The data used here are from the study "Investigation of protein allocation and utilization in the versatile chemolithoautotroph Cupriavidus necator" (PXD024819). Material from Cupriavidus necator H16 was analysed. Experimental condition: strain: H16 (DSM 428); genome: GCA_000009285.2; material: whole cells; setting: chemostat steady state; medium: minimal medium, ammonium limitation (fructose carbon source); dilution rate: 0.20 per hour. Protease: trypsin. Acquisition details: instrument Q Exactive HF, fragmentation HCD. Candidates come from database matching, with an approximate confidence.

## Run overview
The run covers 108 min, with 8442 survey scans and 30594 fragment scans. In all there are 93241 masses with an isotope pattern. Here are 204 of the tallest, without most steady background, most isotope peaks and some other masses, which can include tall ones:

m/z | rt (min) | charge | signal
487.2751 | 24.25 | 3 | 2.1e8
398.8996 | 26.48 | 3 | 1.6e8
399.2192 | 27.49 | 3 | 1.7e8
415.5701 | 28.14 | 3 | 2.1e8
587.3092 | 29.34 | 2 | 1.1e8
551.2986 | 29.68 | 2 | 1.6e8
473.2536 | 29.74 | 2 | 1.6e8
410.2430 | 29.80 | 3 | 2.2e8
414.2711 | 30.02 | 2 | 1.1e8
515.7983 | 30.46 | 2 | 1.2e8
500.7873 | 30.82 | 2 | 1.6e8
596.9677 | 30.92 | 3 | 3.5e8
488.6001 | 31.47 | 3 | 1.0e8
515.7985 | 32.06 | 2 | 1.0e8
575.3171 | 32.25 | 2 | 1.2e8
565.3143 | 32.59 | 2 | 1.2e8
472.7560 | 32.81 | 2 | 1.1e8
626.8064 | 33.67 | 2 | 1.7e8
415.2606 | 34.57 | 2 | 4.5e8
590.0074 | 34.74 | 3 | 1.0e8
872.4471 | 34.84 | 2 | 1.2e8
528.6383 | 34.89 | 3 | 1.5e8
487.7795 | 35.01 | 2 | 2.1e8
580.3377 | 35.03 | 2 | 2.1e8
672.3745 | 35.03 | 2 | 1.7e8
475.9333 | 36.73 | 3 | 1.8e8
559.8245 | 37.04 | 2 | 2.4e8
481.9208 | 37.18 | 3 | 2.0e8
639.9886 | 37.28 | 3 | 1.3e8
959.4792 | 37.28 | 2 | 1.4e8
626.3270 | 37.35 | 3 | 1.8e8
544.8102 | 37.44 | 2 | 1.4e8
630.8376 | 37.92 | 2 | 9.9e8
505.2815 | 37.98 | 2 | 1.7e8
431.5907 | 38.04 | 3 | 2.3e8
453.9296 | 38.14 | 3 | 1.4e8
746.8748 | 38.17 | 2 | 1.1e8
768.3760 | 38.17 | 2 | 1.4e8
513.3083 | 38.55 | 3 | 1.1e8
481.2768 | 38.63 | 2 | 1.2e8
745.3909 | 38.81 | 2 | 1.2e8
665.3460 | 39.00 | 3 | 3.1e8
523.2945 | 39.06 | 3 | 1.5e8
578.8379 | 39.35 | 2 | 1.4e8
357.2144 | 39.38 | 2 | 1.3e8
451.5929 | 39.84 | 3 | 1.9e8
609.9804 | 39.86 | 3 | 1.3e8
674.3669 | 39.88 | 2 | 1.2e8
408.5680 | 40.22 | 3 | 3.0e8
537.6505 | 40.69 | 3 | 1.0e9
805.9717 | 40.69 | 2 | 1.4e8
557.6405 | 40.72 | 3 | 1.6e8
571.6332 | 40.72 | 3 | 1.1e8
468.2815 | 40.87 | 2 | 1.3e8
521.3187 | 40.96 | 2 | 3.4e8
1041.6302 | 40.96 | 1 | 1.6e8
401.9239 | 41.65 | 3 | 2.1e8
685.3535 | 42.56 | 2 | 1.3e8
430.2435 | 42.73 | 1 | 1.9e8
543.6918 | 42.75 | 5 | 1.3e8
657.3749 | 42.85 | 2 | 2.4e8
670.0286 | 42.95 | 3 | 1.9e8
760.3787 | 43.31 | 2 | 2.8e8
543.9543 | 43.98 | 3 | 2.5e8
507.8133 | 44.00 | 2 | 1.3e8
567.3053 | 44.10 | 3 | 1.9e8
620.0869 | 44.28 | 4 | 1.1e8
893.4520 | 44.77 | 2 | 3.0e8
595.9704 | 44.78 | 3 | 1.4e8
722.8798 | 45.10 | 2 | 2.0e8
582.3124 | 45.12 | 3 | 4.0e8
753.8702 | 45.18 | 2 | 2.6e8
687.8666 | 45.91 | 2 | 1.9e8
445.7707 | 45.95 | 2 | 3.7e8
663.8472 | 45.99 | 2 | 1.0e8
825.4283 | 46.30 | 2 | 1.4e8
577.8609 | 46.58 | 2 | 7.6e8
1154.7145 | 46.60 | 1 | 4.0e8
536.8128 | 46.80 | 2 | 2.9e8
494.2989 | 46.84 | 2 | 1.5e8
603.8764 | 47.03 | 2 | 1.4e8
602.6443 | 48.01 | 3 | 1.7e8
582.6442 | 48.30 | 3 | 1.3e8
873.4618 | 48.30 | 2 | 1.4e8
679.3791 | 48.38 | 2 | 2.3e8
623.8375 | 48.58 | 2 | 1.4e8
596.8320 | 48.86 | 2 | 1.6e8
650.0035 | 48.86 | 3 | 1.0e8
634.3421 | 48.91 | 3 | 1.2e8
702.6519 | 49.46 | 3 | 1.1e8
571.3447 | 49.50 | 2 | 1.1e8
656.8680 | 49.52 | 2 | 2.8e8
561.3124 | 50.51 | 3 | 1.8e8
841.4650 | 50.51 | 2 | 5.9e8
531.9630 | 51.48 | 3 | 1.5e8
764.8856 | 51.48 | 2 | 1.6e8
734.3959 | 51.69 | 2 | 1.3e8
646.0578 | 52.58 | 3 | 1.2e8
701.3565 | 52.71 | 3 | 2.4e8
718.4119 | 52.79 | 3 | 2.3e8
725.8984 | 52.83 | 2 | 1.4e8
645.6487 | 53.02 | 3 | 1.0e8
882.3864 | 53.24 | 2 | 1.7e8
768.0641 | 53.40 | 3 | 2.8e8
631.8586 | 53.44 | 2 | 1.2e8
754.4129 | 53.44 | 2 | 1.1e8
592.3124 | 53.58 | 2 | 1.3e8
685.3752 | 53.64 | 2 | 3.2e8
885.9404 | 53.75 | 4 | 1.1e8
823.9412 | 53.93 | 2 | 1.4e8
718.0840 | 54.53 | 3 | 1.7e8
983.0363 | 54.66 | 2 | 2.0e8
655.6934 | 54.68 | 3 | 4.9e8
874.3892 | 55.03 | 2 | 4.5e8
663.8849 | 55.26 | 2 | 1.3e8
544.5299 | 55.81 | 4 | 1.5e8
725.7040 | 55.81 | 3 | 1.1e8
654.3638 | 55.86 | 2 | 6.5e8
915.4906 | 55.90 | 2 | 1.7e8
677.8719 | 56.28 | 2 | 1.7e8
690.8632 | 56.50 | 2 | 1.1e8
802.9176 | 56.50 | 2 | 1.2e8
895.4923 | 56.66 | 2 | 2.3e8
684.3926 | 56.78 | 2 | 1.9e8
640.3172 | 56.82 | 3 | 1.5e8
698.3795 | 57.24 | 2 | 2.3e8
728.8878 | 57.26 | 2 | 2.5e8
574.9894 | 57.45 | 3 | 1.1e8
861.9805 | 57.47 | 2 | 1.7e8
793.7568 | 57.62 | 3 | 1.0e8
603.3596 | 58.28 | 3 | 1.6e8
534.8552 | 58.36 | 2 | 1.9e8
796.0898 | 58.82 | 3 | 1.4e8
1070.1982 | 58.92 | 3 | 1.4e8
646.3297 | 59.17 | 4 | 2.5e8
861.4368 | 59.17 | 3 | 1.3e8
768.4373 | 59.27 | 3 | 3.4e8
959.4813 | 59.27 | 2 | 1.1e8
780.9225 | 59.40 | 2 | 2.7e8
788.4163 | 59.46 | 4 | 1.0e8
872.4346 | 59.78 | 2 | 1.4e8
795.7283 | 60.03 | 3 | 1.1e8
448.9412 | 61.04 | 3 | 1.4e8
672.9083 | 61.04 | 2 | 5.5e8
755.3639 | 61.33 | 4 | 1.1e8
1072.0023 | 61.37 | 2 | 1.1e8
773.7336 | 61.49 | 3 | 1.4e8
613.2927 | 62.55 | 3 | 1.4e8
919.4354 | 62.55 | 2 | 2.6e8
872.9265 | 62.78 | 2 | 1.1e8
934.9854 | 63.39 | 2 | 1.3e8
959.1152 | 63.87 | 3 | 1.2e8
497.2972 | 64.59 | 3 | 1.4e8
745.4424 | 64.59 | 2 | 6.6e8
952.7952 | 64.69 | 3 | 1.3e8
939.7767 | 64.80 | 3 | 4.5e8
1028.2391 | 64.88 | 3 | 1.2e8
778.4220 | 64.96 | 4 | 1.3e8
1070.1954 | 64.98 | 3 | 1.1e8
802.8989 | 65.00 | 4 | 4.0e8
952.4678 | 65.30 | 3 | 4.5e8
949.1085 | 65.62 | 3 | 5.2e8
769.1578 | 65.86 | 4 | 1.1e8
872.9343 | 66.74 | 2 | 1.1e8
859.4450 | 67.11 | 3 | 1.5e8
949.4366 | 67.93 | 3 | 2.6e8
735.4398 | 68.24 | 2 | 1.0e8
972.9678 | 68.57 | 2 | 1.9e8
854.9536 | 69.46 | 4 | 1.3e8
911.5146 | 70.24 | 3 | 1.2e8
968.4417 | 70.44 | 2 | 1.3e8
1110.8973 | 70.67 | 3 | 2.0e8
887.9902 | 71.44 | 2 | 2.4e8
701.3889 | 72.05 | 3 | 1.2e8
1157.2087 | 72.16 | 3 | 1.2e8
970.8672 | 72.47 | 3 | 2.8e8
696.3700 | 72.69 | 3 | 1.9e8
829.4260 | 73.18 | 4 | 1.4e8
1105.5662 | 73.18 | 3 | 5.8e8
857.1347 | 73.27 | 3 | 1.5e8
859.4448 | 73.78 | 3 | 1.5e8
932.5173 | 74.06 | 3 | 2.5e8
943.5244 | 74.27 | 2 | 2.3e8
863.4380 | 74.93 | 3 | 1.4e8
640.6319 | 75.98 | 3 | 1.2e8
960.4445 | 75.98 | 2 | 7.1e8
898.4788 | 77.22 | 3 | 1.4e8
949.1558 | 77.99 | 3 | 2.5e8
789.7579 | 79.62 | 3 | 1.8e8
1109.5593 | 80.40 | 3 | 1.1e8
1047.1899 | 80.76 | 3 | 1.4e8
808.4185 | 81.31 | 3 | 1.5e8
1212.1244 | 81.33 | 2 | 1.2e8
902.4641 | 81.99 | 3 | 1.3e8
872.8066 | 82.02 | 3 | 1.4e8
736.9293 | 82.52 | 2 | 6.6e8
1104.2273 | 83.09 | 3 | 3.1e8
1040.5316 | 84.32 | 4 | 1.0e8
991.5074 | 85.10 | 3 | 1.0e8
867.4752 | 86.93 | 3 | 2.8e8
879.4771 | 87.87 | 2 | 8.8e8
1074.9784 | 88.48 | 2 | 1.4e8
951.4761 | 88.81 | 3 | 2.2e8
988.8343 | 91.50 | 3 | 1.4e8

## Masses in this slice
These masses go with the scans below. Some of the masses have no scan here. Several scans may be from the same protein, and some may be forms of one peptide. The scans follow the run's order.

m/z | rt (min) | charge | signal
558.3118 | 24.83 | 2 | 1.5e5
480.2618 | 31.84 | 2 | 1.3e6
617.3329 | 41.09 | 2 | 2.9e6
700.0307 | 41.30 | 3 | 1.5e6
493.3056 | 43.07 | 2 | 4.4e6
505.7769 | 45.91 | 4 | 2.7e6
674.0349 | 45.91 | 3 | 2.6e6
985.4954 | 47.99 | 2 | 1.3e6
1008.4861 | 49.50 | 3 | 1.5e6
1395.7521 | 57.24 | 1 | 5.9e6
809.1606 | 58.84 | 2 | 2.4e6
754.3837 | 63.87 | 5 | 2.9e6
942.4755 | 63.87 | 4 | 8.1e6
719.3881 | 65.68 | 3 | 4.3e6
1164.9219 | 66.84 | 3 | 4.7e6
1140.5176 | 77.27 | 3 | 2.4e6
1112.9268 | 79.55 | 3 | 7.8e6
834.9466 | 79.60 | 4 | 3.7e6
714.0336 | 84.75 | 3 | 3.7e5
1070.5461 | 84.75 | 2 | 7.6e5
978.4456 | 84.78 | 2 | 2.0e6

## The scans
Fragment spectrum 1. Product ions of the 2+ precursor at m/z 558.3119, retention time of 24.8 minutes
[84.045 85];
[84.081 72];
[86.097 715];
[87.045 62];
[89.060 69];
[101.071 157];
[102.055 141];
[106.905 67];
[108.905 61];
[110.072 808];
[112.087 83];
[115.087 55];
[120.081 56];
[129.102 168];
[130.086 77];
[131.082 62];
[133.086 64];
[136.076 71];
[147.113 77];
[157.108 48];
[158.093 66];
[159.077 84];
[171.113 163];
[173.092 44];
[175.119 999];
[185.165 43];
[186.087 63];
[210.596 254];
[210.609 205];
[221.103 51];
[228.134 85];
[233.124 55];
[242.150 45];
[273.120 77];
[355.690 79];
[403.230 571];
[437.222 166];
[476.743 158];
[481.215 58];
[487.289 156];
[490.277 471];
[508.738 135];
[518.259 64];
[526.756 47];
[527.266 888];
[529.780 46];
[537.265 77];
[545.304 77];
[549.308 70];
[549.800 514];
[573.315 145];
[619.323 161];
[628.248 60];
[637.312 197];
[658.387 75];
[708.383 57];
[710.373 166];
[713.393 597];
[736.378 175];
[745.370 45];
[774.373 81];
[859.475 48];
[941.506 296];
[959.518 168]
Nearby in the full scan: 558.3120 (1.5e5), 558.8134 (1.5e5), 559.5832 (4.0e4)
Assignment: RTVQLDIDR (65%)
Protein: Response regulator containing an atypical phosphorylation pocket (H16_A3132, Q0K714), if the peptide is right
What each peak is:
* 175.12 = y1 +R
* 403.23 = y3 +ID
* 518.26 = y4 +D
* 959.52 = y8
* 713.39 = b6
* 941.51 = b8 +ID
* 157.11 = y1-H2O
* 158.09 = y1-NH3
* 273.12 = y2-NH3
* 549.31 = parent-H2O(2+)
* 549.80 = parent-NH3(2+)
* 84.05 = imm Q-NH3
* 86.10 = imm L/I
* 101.07 = imm Q
* 112.09 = imm R-NH3

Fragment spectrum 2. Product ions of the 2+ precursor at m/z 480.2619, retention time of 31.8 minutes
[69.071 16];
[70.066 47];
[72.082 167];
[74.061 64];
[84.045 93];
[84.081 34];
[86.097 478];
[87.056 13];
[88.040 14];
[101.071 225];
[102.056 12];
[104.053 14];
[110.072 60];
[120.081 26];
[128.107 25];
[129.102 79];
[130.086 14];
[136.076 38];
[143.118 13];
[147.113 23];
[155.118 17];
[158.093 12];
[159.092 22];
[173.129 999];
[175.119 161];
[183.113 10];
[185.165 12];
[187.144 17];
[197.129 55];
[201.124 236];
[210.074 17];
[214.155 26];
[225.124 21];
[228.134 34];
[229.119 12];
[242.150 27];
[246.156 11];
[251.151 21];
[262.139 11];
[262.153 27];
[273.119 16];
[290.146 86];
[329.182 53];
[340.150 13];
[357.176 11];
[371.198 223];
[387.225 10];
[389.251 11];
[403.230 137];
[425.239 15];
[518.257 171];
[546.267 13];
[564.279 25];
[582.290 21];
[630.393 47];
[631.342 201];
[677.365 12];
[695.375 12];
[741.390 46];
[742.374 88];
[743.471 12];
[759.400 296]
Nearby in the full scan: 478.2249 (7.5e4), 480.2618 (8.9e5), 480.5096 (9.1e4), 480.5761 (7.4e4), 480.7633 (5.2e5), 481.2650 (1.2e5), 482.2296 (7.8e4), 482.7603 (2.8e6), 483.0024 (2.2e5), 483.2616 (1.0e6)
Assignment: TVQLDIDR (99%)
Protein: Response regulator containing an atypical phosphorylation pocket (H16_A3132, Q0K714)
What each peak is:
* 175.12 = y1 +R
* 290.15 = y2 +D
* 403.23 = y3 +I
* 518.26 = y4 +D
* 631.34 = y5 +L
* 759.40 = y6 +Q
* 201.12 = b2 +TV
* 329.18 = b3 +Q
* 158.09 = y1-NH3
* 273.12 = y2-NH3
* 741.39 = y6-H2O
* 742.37 = y6-NH3
* 371.20 = y6-H2O(2+)
* 183.11 = b2-H2O
* 425.24 = b4-NH3
* 74.06 = a1
* 173.13 = a2
* 214.16 = QL-CO internal
* 228.13 = VQ internal
* 229.12 = LD internal
* 242.15 = QL internal
* 357.18 = QLD internal
* 72.08 = imm V
* 84.05 = imm Q-NH3
* 86.10 = imm L/I
* 88.04 = imm D
* 101.07 = imm Q

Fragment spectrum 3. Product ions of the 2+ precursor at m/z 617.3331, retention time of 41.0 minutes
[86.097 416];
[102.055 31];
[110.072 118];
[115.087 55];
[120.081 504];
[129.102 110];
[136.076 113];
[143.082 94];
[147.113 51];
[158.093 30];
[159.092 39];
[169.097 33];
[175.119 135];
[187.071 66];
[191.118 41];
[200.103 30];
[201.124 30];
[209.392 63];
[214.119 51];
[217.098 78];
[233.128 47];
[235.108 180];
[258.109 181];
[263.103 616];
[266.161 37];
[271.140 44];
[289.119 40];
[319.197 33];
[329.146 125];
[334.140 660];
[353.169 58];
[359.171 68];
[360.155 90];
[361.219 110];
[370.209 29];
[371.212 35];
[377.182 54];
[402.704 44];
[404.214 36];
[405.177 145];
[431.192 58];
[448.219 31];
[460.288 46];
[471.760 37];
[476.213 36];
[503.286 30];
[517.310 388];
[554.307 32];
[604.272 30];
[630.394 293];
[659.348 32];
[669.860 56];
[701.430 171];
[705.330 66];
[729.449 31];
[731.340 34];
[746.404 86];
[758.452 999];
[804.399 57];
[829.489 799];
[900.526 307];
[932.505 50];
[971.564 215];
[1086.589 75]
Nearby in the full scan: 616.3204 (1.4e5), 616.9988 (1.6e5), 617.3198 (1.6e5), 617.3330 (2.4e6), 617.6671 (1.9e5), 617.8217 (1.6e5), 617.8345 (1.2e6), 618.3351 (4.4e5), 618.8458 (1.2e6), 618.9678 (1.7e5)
Assignment: unidentified

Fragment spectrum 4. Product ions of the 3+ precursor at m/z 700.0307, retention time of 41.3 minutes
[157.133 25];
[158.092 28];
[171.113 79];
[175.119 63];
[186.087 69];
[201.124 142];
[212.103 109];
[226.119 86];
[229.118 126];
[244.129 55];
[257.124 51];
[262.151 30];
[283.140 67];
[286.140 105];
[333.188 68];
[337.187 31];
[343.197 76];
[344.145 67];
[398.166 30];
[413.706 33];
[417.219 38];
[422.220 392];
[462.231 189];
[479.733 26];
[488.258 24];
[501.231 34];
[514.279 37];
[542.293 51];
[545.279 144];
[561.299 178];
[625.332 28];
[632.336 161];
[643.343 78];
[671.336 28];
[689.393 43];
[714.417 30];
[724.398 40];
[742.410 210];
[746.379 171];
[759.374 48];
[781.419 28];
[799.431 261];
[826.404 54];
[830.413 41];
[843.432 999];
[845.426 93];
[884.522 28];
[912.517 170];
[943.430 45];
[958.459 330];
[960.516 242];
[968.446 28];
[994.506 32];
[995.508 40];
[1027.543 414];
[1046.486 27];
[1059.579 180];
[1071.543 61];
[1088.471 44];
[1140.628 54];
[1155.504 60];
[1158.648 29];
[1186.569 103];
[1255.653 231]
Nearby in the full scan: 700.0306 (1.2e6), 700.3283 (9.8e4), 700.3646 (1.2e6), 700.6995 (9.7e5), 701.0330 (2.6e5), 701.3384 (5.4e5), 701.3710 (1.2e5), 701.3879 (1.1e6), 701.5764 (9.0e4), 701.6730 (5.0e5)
Assignment: KLGAGDTVGIDIDPNAVEASR (99%)
Protein: Ribosomal protein L11 methyltransferase (prmA, Q0K6X3)
What each peak is:
* 175.12 = y1 +R
* 262.15 = y2 +S
* 333.19 = y3 +A
* 462.23 = y4 +E
* 561.30 = y5 +V
* 632.34 = y6 +A
* 746.38 = y7 +N
* 843.43 = y8 +P
* 422.22 = y8(2+)
* 958.46 = y9 +D
* 479.73 = y9(2+)
* 1071.54 = y10 +I
* 1186.57 = y11 +D
* 542.29 = b6
* 643.34 = b7 +T
* 742.41 = b8 +V
* 799.43 = b9 +G
* 912.52 = b10 +I
* 1027.54 = b11 +D
* 514.28 = b11(2+)
* 1140.63 = b12 +I
* 1255.65 = b13 +D
* 158.09 = y1-NH3
* 826.40 = y8-NH3
* 413.71 = y8-NH3(2+)
* 625.33 = b7-H2O
* 724.40 = b8-H2O
* 781.42 = b9-H2O
* 714.42 = a8
* 884.52 = a10
* 171.11 = LG internal
* 186.09 = NA internal
* 201.12 = TV internal
* 212.10 = PN internal
* 229.12 = ID internal
* 283.14 = PNA internal
* 286.14 = GID internal
* 344.15 = DID internal
* 398.17 = DPNA internal

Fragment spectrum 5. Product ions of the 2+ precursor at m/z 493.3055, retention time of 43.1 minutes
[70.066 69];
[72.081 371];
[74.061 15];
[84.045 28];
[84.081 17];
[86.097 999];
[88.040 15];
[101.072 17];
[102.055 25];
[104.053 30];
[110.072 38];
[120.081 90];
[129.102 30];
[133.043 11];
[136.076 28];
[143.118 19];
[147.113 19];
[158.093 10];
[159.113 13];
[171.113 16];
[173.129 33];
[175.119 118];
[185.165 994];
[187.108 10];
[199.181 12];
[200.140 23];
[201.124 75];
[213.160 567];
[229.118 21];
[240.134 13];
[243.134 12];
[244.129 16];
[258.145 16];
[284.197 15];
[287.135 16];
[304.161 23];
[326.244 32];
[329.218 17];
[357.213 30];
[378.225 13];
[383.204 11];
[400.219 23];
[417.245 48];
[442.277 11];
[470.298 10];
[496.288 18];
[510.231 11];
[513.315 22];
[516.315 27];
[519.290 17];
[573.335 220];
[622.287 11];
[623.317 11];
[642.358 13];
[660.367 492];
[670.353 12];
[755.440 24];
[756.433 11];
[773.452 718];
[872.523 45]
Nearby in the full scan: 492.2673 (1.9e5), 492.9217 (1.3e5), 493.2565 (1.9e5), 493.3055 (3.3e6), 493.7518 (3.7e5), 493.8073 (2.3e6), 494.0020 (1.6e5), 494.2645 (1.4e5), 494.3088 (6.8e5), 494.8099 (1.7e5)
Assignment: LVLSGVLER (99%)
Protein: Ribosomal protein L11 methyltransferase (prmA, Q0K6X3)
What each peak is:
* 175.12 = y1 +R
* 304.16 = y2 +E
* 417.25 = y3 +L
* 516.32 = y4 +V
* 573.34 = y5 +G
* 660.37 = y6 +S
* 773.45 = y7 +L
* 872.52 = y8 +V
* 213.16 = b2 +LV
* 326.24 = b3 +L
* 470.30 = b5 +SG
* 158.09 = y1-NH3
* 287.14 = y2-NH3
* 400.22 = y3-NH3
* 642.36 = y6-H2O
* 755.44 = y7-H2O
* 756.43 = y7-NH3
* 378.23 = y7-H2O(2+)
* 185.17 = a2
* 173.13 = LS-CO internal
* 201.12 = LS internal
* 240.13 = LSG-H2O internal
* 243.13 = LE internal
* 244.13 = SGV internal
* 258.15 = LSG internal
* 357.21 = VLSG internal
* 72.08 = imm V
* 84.05 = imm E-H2O
* 86.10 = imm L/I
* 102.06 = imm E

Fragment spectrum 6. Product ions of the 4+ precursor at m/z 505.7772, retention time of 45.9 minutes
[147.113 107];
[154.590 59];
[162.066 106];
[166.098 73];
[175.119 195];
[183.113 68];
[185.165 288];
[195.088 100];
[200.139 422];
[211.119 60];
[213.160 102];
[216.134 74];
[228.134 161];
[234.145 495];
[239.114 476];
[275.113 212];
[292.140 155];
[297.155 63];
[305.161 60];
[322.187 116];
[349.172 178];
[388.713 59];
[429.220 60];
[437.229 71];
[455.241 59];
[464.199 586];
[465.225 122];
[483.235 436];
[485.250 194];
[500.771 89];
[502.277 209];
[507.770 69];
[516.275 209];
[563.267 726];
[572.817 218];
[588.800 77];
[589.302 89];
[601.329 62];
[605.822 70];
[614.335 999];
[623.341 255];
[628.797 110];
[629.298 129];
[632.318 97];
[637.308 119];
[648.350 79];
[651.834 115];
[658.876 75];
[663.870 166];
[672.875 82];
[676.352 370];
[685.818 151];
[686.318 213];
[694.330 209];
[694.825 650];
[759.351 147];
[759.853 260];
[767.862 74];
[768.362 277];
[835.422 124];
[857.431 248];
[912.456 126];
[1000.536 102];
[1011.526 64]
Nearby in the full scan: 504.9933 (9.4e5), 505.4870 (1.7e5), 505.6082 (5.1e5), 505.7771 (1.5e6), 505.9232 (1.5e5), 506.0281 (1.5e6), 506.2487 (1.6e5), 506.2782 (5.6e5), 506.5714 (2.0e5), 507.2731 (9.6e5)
Assignment: NLSVFHHPVLTVLVDDSK (99%)
Protein: Response regulator containing an atypical phosphorylation pocket (H16_A3132, Q0K714)
What each peak is:
* 147.11 = y1 +K
* 234.15 = y2 +S
* 349.17 = y3 +D
* 464.20 = y4 +D
* 563.27 = y5 +V
* 676.35 = y6 +L
* 228.13 = b2 +NL
* 835.42 = b7
* 516.28 = b9(2+) +PV
* 572.82 = b10(2+) +L
* 623.34 = b11(2+) +T
* 672.88 = b12(2+) +V
* 216.13 = y2-H2O
* 297.16 = b3-H2O
* 614.34 = b11-H2O(2+)
* 663.87 = b12-H2O(2+)
* 200.14 = a2
* 185.17 = VL-CO internal
* 213.16 = VL internal

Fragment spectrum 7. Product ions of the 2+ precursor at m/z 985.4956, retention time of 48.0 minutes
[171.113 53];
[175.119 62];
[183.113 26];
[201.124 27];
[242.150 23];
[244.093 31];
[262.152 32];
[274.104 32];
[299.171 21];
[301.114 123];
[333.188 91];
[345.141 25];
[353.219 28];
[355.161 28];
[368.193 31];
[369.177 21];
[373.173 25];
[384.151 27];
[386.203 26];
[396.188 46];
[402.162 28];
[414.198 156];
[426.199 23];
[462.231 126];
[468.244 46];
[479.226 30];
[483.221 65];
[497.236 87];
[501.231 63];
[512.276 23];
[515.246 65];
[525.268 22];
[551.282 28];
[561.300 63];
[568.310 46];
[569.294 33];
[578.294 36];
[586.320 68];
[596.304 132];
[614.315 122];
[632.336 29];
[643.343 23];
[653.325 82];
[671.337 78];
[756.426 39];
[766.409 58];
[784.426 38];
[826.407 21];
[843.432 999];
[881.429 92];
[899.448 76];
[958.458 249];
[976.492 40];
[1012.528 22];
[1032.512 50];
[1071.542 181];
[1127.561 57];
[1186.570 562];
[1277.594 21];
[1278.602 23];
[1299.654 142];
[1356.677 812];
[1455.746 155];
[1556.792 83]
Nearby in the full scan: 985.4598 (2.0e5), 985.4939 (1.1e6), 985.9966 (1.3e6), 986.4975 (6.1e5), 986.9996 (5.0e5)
Compared with scan 4, this peptide measures about 128.09 Da lighter. Shared peaks include that scan's y3, y4, y5, y6, y8, y9, y10 and y11. Moved by the same mass: that scan's b6 to 414.20 (b5 here), b7 to 515.25 (b6 here), b8 to 614.32 (b7 here), b9 to 671.34 (b8 here), b10 to 784.43 (b9 here).
Assignment: LGAGDTVGIDIDPNAVEASR (99%)
Protein: Ribosomal protein L11 methyltransferase (prmA, Q0K6X3)
What each peak is:
* 175.12 = y1 +R
* 262.15 = y2 +S
* 333.19 = y3 +A
* 462.23 = y4 +E
* 561.30 = y5 +V
* 632.34 = y6 +A
* 843.43 = y8 +PN
* 958.46 = y9 +D
* 1071.54 = y10 +I
* 1186.57 = y11 +D
* 1299.65 = y12 +I
* 1356.68 = y13 +G
* 1455.75 = y14 +V
* 1556.79 = y15 +T
* 171.11 = b2 +LG
* 242.15 = b3 +A
* 299.17 = b4 +G
* 414.20 = b5 +D
* 515.25 = b6 +T
* 614.32 = b7 +V
* 671.34 = b8 +G
* 784.43 = b9 +I
* 899.45 = b10 +D
* 1012.53 = b11 +I
* 1127.56 = b12 +D
* 826.41 = y8-NH3
* 396.19 = b5-H2O
* 497.24 = b6-H2O
* 596.30 = b7-H2O
* 653.33 = b8-H2O
* 766.41 = b9-H2O
* 881.43 = b10-H2O
* 386.20 = a5
* 586.32 = a7
* 643.34 = a8
* 756.43 = a9
* 976.49 = parent-H2O(2+)
* 183.11 = TV-H2O internal
* 201.12 = TV internal
* 244.09 = AGD internal
* 274.10 = GDT internal
* 301.11 = GAGD internal
* 345.14 = AGDT internal
* 373.17 = GDTV internal

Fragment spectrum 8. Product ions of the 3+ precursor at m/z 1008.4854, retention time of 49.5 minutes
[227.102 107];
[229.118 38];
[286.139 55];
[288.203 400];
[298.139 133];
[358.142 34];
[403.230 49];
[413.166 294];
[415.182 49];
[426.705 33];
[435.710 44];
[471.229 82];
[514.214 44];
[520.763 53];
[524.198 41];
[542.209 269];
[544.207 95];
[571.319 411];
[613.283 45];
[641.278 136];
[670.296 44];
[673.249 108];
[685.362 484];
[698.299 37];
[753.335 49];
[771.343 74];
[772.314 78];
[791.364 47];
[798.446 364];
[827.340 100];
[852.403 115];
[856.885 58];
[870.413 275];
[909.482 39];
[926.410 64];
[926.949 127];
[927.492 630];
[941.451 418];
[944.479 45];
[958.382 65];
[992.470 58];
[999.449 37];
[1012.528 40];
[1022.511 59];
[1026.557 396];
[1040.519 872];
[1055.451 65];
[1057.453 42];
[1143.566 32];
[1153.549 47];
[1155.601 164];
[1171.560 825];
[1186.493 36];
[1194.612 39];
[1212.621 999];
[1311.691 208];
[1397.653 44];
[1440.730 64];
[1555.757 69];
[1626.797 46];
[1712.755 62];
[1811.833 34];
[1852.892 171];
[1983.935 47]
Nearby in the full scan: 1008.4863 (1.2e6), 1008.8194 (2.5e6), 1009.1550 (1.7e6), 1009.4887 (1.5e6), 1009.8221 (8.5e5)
Assignment: IHTSAC[Carbamidomethyl]TVAVMPEADEVGEVEINPADLR (99%)
Protein: Peptide chain release factor 1 (prfA, A0AAE5ZHF3)
What each peak is:
* 288.20 = y2 +LR
* 403.23 = y3 +D
* 571.32 = y5 +PA
* 685.36 = y6 +N
* 798.45 = y7 +I
* 927.49 = y8 +E
* 1026.56 = y9 +V
* 1155.60 = y10 +E
* 1212.62 = y11 +G
* 1311.69 = y12 +V
* 1440.73 = y13 +E
* 1555.76 = y14 +D
* 1626.80 = y15 +A
* 1852.89 = y17 +PE
* 926.95 = y17(2+)
* 1983.94 = y18 +M
* 992.47 = y18(2+)
* 670.30 = b6
* 771.34 = b7 +T
* 870.41 = b8 +V
* 435.71 = b8(2+)
* 941.45 = b9 +A
* 471.23 = b9(2+)
* 1040.52 = b10 +V
* 520.76 = b10(2+)
* 1171.56 = b11 +M
* 1397.65 = b13 +PE
* 1712.76 = b16 +ADE
* 856.89 = b16(2+)
* 1811.83 = b17 +V
* 999.45 = b19(2+) +GE
* 909.48 = y8-H2O
* 1194.61 = y11-H2O
* 753.34 = b7-H2O
* 852.40 = b8-H2O
* 426.71 = b8-H2O(2+)
* 1022.51 = b10-H2O
* 1153.55 = b11-H2O
* 1012.53 = a10
* 1143.57 = a11
* 227.10 = PE internal
* 229.12 = EV internal
* 286.14 = EVG internal
* 298.14 = PEA internal
* 358.14 = MPE internal
* 413.17 = PEAD internal
* 415.18 = ADEV internal
* 542.21 = PEADE internal
* 641.28 = PEADEV internal

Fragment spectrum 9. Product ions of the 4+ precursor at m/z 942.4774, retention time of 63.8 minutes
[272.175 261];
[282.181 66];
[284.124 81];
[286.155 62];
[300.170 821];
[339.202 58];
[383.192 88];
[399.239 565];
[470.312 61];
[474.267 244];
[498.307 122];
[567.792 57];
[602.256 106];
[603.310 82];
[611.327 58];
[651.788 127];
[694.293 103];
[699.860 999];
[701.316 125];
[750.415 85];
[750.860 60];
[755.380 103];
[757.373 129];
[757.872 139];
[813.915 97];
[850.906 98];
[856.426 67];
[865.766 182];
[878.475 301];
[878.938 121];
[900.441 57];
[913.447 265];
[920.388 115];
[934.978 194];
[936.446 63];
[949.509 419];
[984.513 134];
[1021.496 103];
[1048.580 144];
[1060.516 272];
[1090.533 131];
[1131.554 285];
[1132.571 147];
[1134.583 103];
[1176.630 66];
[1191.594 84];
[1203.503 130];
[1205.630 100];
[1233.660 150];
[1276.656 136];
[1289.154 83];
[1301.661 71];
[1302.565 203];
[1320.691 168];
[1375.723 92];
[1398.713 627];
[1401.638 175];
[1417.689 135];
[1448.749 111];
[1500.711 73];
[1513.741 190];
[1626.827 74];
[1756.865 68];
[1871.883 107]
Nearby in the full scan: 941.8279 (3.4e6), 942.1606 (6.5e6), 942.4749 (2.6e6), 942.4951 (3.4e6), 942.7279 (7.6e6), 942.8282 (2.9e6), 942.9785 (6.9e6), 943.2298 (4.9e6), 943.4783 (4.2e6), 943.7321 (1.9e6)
Assignment: IWVVPSWHDAPEPDAVVLELDPGLAFGTGSHPTTR (99%)
Protein: Ribosomal protein L11 methyltransferase (prmA, Q0K6X3)
What each peak is:
* 474.27 = y4
* 611.33 = y5 +H
* 755.38 = y7 +GS
* 856.43 = y8 +T
* 913.45 = y9 +G
* 1060.52 = y10 +F
* 1131.55 = y11 +A
* 1301.66 = y13 +GL
* 1398.71 = y14 +P
* 699.86 = y14(2+)
* 1513.74 = y15 +D
* 757.37 = y15(2+)
* 1626.83 = y16 +L
* 813.92 = y16(2+)
* 934.98 = y18(2+) +LE
* 984.51 = y19(2+) +V
* 1090.53 = y31(3+)
* 300.17 = b2 +IW
* 399.24 = b3 +V
* 498.31 = b4 +V
* 1191.59 = b10
* 1417.69 = b12 +PE
* 757.87 = b13(2+) +P
* 850.91 = b15(2+) +DA
* 900.44 = b16(2+) +V
* 272.18 = a2
* 470.31 = a4
* 284.12 = DAP internal
* 286.16 = WV internal
* 339.20 = PGLA internal
* 383.19 = PDAV internal
* 694.29 = PSWHDA internal
Apparently also in the isolation window: GQHLVEEDLLAAVQSGQVAGATLDVFR (3+), giving y6 750.42, y8 878.48, y9 949.51, b9 1021.50, y10 1048.58, b10 1134.58, y11 1176.63, y12 1233.66, b12 1276.66, y13 1320.69, b13 1375.72, y14 1448.75

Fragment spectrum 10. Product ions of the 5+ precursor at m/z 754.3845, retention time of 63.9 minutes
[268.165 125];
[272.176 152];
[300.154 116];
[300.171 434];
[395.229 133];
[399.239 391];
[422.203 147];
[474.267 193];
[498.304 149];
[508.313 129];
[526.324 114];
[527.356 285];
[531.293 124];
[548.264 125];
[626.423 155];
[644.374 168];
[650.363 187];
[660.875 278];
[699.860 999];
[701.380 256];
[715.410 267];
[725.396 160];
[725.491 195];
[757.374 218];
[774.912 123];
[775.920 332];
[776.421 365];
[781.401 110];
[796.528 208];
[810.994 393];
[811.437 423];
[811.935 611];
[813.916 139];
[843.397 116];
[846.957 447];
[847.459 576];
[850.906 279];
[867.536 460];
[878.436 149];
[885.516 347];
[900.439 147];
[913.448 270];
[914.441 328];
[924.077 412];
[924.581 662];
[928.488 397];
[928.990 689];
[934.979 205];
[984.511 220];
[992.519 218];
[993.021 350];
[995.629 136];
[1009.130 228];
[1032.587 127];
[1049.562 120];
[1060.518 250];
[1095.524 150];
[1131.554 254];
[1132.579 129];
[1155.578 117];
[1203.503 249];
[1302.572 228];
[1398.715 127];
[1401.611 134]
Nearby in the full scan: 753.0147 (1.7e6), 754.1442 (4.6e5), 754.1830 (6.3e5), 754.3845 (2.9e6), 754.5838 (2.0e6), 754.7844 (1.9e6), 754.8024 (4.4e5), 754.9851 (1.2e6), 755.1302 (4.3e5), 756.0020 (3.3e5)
Assignment: IWVVPSWHDAPEPDAVVLELDPGLAFGTGSHPTTR with an M+1 precursor (90%)
Protein: Ribosomal protein L11 methyltransferase (prmA, Q0K6X3)
What each peak is:
* 474.27 = y4
* 913.45 = y9
* 1060.52 = y10 +F
* 1131.55 = y11 +A
* 1398.72 = y14 +PGL
* 699.86 = y14(2+)
* 757.37 = y15(2+) +D
* 813.92 = y16(2+) +L
* 878.44 = y17(2+) +E
* 934.98 = y18(2+) +L
* 984.51 = y19(2+) +V
* 300.17 = b2 +IW
* 399.24 = b3 +V
* 498.30 = b4 +V
* 850.91 = b15(2+)
* 900.44 = b16(2+) +V
* 272.18 = a2
* 268.17 = PGL internal
* 300.15 = PTT internal

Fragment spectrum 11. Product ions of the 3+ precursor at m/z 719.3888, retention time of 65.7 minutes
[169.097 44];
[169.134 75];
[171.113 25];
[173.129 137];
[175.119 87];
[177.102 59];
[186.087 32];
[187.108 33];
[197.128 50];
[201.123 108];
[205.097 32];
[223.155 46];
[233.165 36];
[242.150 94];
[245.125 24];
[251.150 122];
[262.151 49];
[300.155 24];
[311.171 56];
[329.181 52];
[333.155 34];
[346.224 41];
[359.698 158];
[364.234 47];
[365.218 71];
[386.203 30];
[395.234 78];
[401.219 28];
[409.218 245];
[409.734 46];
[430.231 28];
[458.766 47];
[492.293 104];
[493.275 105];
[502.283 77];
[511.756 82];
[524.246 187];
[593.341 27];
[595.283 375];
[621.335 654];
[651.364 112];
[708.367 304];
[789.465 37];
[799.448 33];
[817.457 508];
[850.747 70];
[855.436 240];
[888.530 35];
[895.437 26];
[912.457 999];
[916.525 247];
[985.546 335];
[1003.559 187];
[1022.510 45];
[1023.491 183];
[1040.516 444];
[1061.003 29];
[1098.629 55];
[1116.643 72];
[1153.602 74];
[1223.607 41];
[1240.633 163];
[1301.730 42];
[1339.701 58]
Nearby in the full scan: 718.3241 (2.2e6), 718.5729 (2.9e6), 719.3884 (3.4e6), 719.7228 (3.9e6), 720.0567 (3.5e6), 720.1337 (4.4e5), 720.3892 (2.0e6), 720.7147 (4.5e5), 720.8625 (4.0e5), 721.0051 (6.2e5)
Assignment: HLLQEPVVSLQGFLADFSR (99%)
Protein: Response regulator containing an atypical phosphorylation pocket (H16_A3132, Q0K714)
What each peak is:
* 175.12 = y1 +R
* 262.15 = y2 +S
* 409.22 = y3 +F
* 524.25 = y4 +D
* 595.28 = y5 +A
* 708.37 = y6 +L
* 855.44 = y7 +F
* 912.46 = y8 +G
* 1040.52 = y9 +Q
* 1153.60 = y10 +L
* 1240.63 = y11 +S
* 1339.70 = y12 +V
* 251.15 = b2 +HL
* 364.23 = b3 +L
* 492.29 = b4 +Q
* 621.34 = b5 +E
* 311.17 = b5(2+)
* 359.70 = b6(2+) +P
* 817.46 = b7 +V
* 916.53 = b8 +V
* 458.77 = b8(2+)
* 1003.56 = b9 +S
* 502.28 = b9(2+)
* 1116.64 = b10 +L
* 1301.73 = b12 +QG
* 651.36 = b12(2+)
* 245.13 = y2-NH3
* 895.44 = y8-NH3
* 1022.51 = y9-H2O
* 1023.49 = y9-NH3
* 511.76 = y9-H2O(2+)
* 1223.61 = y11-NH3
* 346.22 = b3-H2O
* 799.45 = b7-H2O
* 985.55 = b9-H2O
* 493.28 = b9-H2O(2+)
* 1098.63 = b10-H2O
* 223.16 = a2
* 593.34 = a5
* 789.47 = a7
* 888.53 = a8
* 169.10 = VS-H2O internal
* 169.13 = PV-CO internal
* 173.13 = SL-CO internal
* 177.10 = GF-CO internal
* 186.09 = QG internal
* 187.11 = VS internal
* 197.13 = PV internal
* 201.12 = SL internal
* 205.10 = GF internal
* 242.15 = LQ internal
* 300.16 = LAD internal
* 329.18 = SLQ internal
* 333.16 = QGF internal
* 386.20 = SLQG internal

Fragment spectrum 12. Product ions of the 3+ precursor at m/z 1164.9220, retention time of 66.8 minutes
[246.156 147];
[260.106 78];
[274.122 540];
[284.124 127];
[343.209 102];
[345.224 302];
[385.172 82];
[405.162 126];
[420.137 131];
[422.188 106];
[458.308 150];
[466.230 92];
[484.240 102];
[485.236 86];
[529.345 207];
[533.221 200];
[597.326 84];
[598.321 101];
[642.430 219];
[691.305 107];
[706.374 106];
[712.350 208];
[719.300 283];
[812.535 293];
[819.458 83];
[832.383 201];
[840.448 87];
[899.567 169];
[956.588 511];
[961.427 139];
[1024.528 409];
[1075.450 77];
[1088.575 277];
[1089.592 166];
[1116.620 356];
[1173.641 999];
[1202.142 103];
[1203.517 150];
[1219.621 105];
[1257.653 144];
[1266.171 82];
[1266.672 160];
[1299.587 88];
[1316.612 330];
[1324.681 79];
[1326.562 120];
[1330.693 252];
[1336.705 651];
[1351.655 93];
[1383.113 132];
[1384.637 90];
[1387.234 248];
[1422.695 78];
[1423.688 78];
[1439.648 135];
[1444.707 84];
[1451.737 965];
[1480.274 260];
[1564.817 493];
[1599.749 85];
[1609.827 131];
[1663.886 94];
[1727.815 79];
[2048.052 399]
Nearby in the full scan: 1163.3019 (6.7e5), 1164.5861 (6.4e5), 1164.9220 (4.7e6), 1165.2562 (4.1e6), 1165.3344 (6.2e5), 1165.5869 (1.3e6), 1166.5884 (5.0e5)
Assignment: LC[Carbamidomethyl]MQWLEQNLKPGETVLDYGC[Carbamidomethyl]GSGILAIVAR with an M+1 precursor (99%)
Protein: Ribosomal protein L11 methyltransferase (prmA, Q0K6X3)
What each peak is:
* 246.16 = y2 +AR
* 345.22 = y3 +V
* 458.31 = y4 +I
* 529.35 = y5 +A
* 642.43 = y6 +L
* 812.54 = y8 +GI
* 899.57 = y9 +S
* 956.59 = y10 +G
* 1116.62 = y11 +C[Carbamidomethyl]
* 1173.64 = y12 +G
* 1336.71 = y13 +Y
* 1451.74 = y14 +D
* 1564.82 = y15 +L
* 1663.89 = y16 +V
* 2048.05 = y20
* 1024.53 = y20(2+)
* 1088.58 = y21(2+) +K
* 1202.14 = y23(2+) +NL
* 1266.17 = y24(2+) +Q
* 1330.69 = y25(2+) +E
* 1387.23 = y26(2+) +L
* 1480.27 = y27(2+) +W
* 1609.83 = y29(2+) +MQ
* 274.12 = b2 +LC[Carbamidomethyl]
* 405.16 = b3 +M
* 533.22 = b4 +Q
* 719.30 = b5 +W
* 832.38 = b6 +L
* 961.43 = b7 +E
* 1203.52 = b9 +QN
* 1316.61 = b10 +L
* 1444.71 = b11 +K
* 1727.82 = b14 +PGE
* 1257.65 = y24-NH3(2+)
* 1299.59 = b10-NH3
* 691.31 = a5
* 260.11 = MQ internal
* 284.12 = PGE internal
* 385.17 = PGET internal
* 420.14 = C[Carbamidomethyl]MQ internal
* 484.24 = PGETV internal
* 485.24 = LEQN internal
* 597.33 = PGETVL internal
* 1266.67 = y24(2+) iso1

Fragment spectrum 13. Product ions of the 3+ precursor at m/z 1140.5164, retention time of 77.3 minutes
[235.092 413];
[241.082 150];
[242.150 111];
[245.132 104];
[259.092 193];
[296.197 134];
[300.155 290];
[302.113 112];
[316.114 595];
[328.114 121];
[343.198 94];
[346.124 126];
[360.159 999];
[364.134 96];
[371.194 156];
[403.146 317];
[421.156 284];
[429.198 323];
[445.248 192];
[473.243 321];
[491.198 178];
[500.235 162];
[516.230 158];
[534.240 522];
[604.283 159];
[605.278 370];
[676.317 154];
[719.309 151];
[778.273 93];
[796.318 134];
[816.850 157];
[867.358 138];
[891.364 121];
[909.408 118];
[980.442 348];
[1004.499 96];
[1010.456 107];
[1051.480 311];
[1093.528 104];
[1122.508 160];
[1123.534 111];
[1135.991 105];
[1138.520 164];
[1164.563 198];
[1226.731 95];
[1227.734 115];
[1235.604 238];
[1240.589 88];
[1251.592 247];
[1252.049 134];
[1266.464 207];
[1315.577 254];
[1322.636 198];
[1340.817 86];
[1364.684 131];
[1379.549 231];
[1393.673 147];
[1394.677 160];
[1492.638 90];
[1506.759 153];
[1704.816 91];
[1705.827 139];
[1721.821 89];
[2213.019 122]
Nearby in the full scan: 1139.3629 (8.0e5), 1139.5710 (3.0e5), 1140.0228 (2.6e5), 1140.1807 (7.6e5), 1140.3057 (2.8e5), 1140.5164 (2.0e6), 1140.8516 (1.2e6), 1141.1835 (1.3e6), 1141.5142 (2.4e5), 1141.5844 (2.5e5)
Assignment: IDMIMDGDMDELLSALASEHQADQLAALGEES with an M+1 precursor (90%)
Protein: Peptide chain release factor 1 (prfA, A0AAE5ZHF3)
What each peak is:
* 235.09 = y2 +ES
* 364.13 = y3 +E
* 421.16 = y4 +G
* 534.24 = y5 +L
* 605.28 = y6 +A
* 676.32 = y7 +A
* 360.16 = b3 +IDM
* 473.24 = b4 +I
* 604.28 = b5 +M
* 719.31 = b6 +D
* 891.36 = b8 +GD
* 1266.46 = b11 +MDE
* 1379.55 = b12 +L
* 1492.64 = b13 +L
* 1315.58 = b24(2+)
* 346.12 = y3-H2O
* 403.15 = y4-H2O
* 516.23 = y5-H2O
* 445.25 = a4
* 242.15 = ALG internal
* 300.16 = LGE internal
* 316.11 = GEE internal
* 343.20 = SALA internal
* 371.19 = ALGE internal
* 429.20 = LGEE internal
* 491.20 = DMIM internal

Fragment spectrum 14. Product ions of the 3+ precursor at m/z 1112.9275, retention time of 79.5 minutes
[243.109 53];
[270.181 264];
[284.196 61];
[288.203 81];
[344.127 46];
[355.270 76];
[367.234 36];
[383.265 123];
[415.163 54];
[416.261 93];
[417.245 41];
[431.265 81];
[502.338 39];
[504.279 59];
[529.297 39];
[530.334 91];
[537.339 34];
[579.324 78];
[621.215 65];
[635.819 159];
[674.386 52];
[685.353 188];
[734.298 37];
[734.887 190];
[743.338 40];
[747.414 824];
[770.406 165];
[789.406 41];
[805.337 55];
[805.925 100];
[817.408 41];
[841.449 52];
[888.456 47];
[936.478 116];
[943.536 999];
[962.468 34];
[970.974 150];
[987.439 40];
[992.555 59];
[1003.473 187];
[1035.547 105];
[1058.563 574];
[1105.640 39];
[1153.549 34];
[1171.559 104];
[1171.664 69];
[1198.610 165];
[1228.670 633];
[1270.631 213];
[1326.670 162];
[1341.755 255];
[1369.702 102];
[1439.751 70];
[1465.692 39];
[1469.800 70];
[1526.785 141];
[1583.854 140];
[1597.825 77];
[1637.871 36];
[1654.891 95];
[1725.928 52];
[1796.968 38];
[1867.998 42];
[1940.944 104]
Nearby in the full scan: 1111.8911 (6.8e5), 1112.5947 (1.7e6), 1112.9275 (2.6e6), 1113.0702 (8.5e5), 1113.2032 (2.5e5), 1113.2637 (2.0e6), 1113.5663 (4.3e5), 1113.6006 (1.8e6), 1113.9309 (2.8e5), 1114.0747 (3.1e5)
Assignment: VVALFGDDADPAVVVAAAANQLGIDPVPAYQLR with an M+1 precursor (99%)
Protein: Ribosomal protein L11 methyltransferase (prmA, Q0K6X3)
What each peak is:
* 288.20 = y2 +LR
* 416.26 = y3 +Q
* 579.32 = y4 +Y
* 747.41 = y6 +PA
* 943.54 = y8 +PV
* 1058.56 = y9 +D
* 1228.67 = y11 +GI
* 1341.76 = y12 +L
* 1469.80 = y13 +Q
* 1583.85 = y14 +N
* 1654.89 = y15 +A
* 1725.93 = y16 +A
* 1796.97 = y17 +A
* 1868.00 = y18 +A
* 270.18 = b3 +VVA
* 383.27 = b4 +L
* 530.33 = b5 +F
* 817.41 = b8 +GDD
* 1003.47 = b10 +AD
* 1171.56 = b12 +PA
* 1270.63 = b13 +V
* 1369.70 = b14 +V
* 1637.87 = y15-NH3
* 1153.55 = b12-H2O
* 355.27 = a4
* 502.34 = a5
* 243.11 = NQ internal
* 284.20 = VAL internal
* 367.23 = PAVV internal
* 431.27 = VALF internal
* 537.34 = PAVVVA internal

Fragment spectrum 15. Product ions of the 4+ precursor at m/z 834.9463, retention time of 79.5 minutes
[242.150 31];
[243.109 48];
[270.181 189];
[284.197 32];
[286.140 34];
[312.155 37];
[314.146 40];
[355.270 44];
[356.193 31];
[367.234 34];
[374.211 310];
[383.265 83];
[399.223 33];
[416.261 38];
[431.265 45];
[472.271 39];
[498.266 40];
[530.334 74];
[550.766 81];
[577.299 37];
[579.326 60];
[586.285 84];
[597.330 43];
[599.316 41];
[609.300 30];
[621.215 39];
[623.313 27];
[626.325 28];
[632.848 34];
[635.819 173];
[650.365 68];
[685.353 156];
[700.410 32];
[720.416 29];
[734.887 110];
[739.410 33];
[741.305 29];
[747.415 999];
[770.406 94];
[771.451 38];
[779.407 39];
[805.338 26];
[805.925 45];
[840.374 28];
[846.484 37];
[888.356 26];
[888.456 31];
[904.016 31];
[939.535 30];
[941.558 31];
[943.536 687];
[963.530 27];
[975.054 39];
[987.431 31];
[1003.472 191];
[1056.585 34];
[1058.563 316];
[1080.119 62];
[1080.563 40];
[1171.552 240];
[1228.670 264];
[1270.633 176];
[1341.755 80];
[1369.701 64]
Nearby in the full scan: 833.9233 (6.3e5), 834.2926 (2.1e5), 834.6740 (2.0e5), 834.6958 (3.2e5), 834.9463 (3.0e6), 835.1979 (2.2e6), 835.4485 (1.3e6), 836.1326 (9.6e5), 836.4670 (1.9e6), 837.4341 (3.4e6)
Assignment: VVALFGDDADPAVVVAAAANQLGIDPVPAYQLR with an M+1 precursor (98%)
Protein: Ribosomal protein L11 methyltransferase (prmA, Q0K6X3)
What each peak is:
* 416.26 = y3 +QLR
* 579.33 = y4 +Y
* 650.37 = y5 +A
* 747.42 = y6 +P
* 374.21 = y6(2+)
* 846.48 = y7 +V
* 943.54 = y8 +P
* 472.27 = y8(2+)
* 1058.56 = y9 +D
* 1228.67 = y11 +GI
* 1341.76 = y12 +L
* 270.18 = b3 +VVA
* 383.27 = b4 +L
* 530.33 = b5 +F
* 1003.47 = b10
* 1270.63 = b13 +PAV
* 1369.70 = b14 +V
* 355.27 = a4
* 242.15 = QL internal
* 243.11 = NQ internal
* 284.20 = VAL internal
* 286.14 = GID internal
* 312.16 = DPV internal
* 314.15 = ANQ internal
* 356.19 = NQL internal
* 367.23 = PAVV internal
* 399.22 = LGID internal
* 431.27 = VALF internal

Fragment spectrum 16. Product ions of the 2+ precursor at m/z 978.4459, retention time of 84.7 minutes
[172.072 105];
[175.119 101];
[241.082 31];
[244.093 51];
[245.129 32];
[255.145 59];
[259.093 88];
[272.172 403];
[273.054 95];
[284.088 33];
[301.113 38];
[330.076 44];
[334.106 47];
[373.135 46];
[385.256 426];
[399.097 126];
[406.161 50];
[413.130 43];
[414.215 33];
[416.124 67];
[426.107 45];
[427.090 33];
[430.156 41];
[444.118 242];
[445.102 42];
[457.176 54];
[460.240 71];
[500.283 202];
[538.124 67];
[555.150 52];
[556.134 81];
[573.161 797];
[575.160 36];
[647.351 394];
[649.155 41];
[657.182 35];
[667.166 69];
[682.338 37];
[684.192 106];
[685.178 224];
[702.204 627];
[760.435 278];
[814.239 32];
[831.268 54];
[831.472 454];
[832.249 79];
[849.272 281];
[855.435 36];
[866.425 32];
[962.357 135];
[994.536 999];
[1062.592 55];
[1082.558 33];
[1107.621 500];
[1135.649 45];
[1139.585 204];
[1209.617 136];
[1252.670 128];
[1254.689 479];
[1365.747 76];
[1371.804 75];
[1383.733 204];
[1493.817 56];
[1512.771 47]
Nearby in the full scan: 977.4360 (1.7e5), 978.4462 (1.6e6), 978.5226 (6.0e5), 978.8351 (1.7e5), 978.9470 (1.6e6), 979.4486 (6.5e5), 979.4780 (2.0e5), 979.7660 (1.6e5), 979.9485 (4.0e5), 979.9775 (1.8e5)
Assignment: C[Pyro-carbamidomethyl]EGNEEFIYALFDLPR (75%)
Protein: Response regulator containing an atypical phosphorylation pocket (H16_A3132, Q0K714), if the peptide is right
What each peak is:
* 175.12 = y1 +R
* 272.17 = y2 +P
* 385.26 = y3 +L
* 500.28 = y4 +D
* 647.35 = y5 +F
* 760.44 = y6 +L
* 831.47 = y7 +A
* 994.54 = y8 +Y
* 1107.62 = y9 +I
* 1254.69 = y10 +F
* 1383.73 = y11 +E
* 1512.77 = y12 +E
* 273.05 = b2 +C[Pyro-carbamidomethyl]E
* 330.08 = b3 +G
* 444.12 = b4 +N
* 573.16 = b5 +E
* 702.20 = b6 +E
* 849.27 = b7 +F
* 962.36 = b8 +I
* 255.15 = y2-NH3
* 426.11 = b4-H2O
* 427.09 = b4-NH3
* 555.15 = b5-H2O
* 556.13 = b5-NH3
* 684.19 = b6-H2O
* 685.18 = b6-NH3
* 831.27 = b7-H2O
* 832.25 = b7-NH3
* 416.12 = a4
* 172.07 = GN internal
* 241.08 = EE-H2O internal
* 244.09 = NE internal
* 259.09 = EE internal
* 301.11 = EGN internal
* 373.14 = NEE internal
* 406.16 = EEF internal
* 430.16 = EGNE internal

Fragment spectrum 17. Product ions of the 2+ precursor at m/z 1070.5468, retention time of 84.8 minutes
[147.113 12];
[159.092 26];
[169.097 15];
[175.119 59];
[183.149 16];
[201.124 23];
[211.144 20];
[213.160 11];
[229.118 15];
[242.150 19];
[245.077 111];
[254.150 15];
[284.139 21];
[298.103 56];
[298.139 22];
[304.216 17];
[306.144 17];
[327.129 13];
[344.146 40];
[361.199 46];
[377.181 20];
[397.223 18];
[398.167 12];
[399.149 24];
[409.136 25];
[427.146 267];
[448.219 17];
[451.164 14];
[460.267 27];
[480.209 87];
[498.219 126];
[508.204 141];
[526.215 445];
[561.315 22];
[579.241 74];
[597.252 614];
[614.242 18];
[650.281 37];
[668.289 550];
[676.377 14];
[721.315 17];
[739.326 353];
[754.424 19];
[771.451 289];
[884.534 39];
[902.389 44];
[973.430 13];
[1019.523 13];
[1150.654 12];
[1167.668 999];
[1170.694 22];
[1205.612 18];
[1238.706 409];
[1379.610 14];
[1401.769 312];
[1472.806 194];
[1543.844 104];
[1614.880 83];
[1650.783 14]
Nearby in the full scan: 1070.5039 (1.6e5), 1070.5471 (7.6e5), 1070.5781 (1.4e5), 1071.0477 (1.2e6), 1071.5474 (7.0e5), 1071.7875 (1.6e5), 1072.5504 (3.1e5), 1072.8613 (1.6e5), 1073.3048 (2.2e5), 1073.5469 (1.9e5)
Assignment: [Gln->pyro-Glu]-QADEVAAAYAPWLPLTVWR (99%)
Protein: Ribosomal protein L11 methyltransferase (prmA, Q0K6X3)
What each peak is:
* 175.12 = y1 +R
* 361.20 = y2 +W
* 460.27 = y3 +V
* 561.32 = y4 +T
* 771.45 = y6 +PL
* 884.53 = y7 +L
* 1167.67 = y9 +PW
* 1238.71 = y10 +A
* 1401.77 = y11 +Y
* 1472.81 = y12 +A
* 1543.84 = y13 +A
* 1614.88 = y14 +A
* 298.10 = b3 +[Gln->pyro-Glu]-QAD
* 427.15 = b4 +E
* 526.22 = b5 +V
* 597.25 = b6 +A
* 668.29 = b7 +A
* 739.33 = b8 +A
* 902.39 = b9 +Y
* 973.43 = b10 +A
* 754.42 = y6-NH3
* 409.14 = b4-H2O
* 508.20 = b5-H2O
* 579.24 = b6-H2O
* 650.28 = b7-H2O
* 721.32 = b8-H2O
* 399.15 = a4
* 498.22 = a5
* 169.10 = AP internal
* 183.15 = LP-CO internal
* 201.12 = TV internal
* 211.14 = LP internal
* 229.12 = EV internal
* 242.15 = VAA internal
* 245.08 = DE internal
* 284.14 = PW internal
* 306.14 = AAY internal
* 344.15 = DEV internal
* 377.18 = AAAY internal
* 397.22 = PWL internal
* 159.09 = imm W

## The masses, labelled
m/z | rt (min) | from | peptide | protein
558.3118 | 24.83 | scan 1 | RTVQLDIDR (uncertain) | Response regulator containing an atypical phosphorylation pocket (Q0K714), if the peptide is right
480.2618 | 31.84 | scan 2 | TVQLDIDR | Response regulator containing an atypical phosphorylation pocket (Q0K714)
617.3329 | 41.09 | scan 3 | unknown | -
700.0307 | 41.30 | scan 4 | KLGAGDTVGIDIDPNAVEASR | prmA
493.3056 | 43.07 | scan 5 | LVLSGVLER | prmA
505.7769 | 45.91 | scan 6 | NLSVFHHPVLTVLVDDSK | Response regulator containing an atypical phosphorylation pocket (Q0K714)
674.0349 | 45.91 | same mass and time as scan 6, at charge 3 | NLSVFHHPVLTVLVDDSK | Response regulator containing an atypical phosphorylation pocket (Q0K714)
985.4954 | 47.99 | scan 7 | LGAGDTVGIDIDPNAVEASR | prmA
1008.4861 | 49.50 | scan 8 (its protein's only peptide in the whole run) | IHTSAC[Carbamidomethyl]TVAVMPEADEVGEVEINPADLR | prfA (rests on one peptide)
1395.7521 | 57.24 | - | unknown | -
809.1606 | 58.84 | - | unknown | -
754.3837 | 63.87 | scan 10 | IWVVPSWHDAPEPDAVVLELDPGLAFGTGSHPTTR with an M+1 precursor | prmA
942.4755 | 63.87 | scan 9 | IWVVPSWHDAPEPDAVVLELDPGLAFGTGSHPTTR | prmA
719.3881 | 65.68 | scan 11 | HLLQEPVVSLQGFLADFSR | Response regulator containing an atypical phosphorylation pocket (Q0K714)
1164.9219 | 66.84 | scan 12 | LC[Carbamidomethyl]MQWLEQNLKPGETVLDYGC[Carbamidomethyl]GSGILAIVAR with an M+1 precursor | prmA
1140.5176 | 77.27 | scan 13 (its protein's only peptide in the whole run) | IDMIMDGDMDELLSALASEHQADQLAALGEES with an M+1 precursor | prfA (rests on one peptide)
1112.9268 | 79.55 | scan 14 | VVALFGDDADPAVVVAAAANQLGIDPVPAYQLR with an M+1 precursor | prmA
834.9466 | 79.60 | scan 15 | VVALFGDDADPAVVVAAAANQLGIDPVPAYQLR with an M+1 precursor | prmA
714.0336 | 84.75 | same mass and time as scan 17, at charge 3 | [Gln->pyro-Glu]-QADEVAAAYAPWLPLTVWR | prmA
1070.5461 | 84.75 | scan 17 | [Gln->pyro-Glu]-QADEVAAAYAPWLPLTVWR | prmA
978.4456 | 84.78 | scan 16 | C[Pyro-carbamidomethyl]EGNEEFIYALFDLPR (uncertain) | Response regulator containing an atypical phosphorylation pocket (Q0K714), if the peptide is right

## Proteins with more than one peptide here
- Scans 2, 6 and 11: 3 peptides of Response regulator containing an atypical phosphorylation pocket (H16_A3132, Q0K714). These scans cover residues 9-26, 84-91 and 319-337 of its 348 residues. Scans 1 and 16 may belong here too.
- Scans 4, 5, 7, 9, 10, 12, 14, 15 and 17: 7 peptides of Ribosomal protein L11 methyltransferase (prmA, Q0K6X3). These scans cover residues 63-95, 119-205 and 257-284 of its 300 residues.
- Scans 8 and 13: 2 peptides of Peptide chain release factor 1 (prfA, A0AAE5ZHF3). These scans cover residues 196-223 and 329-360 of its 360 residues.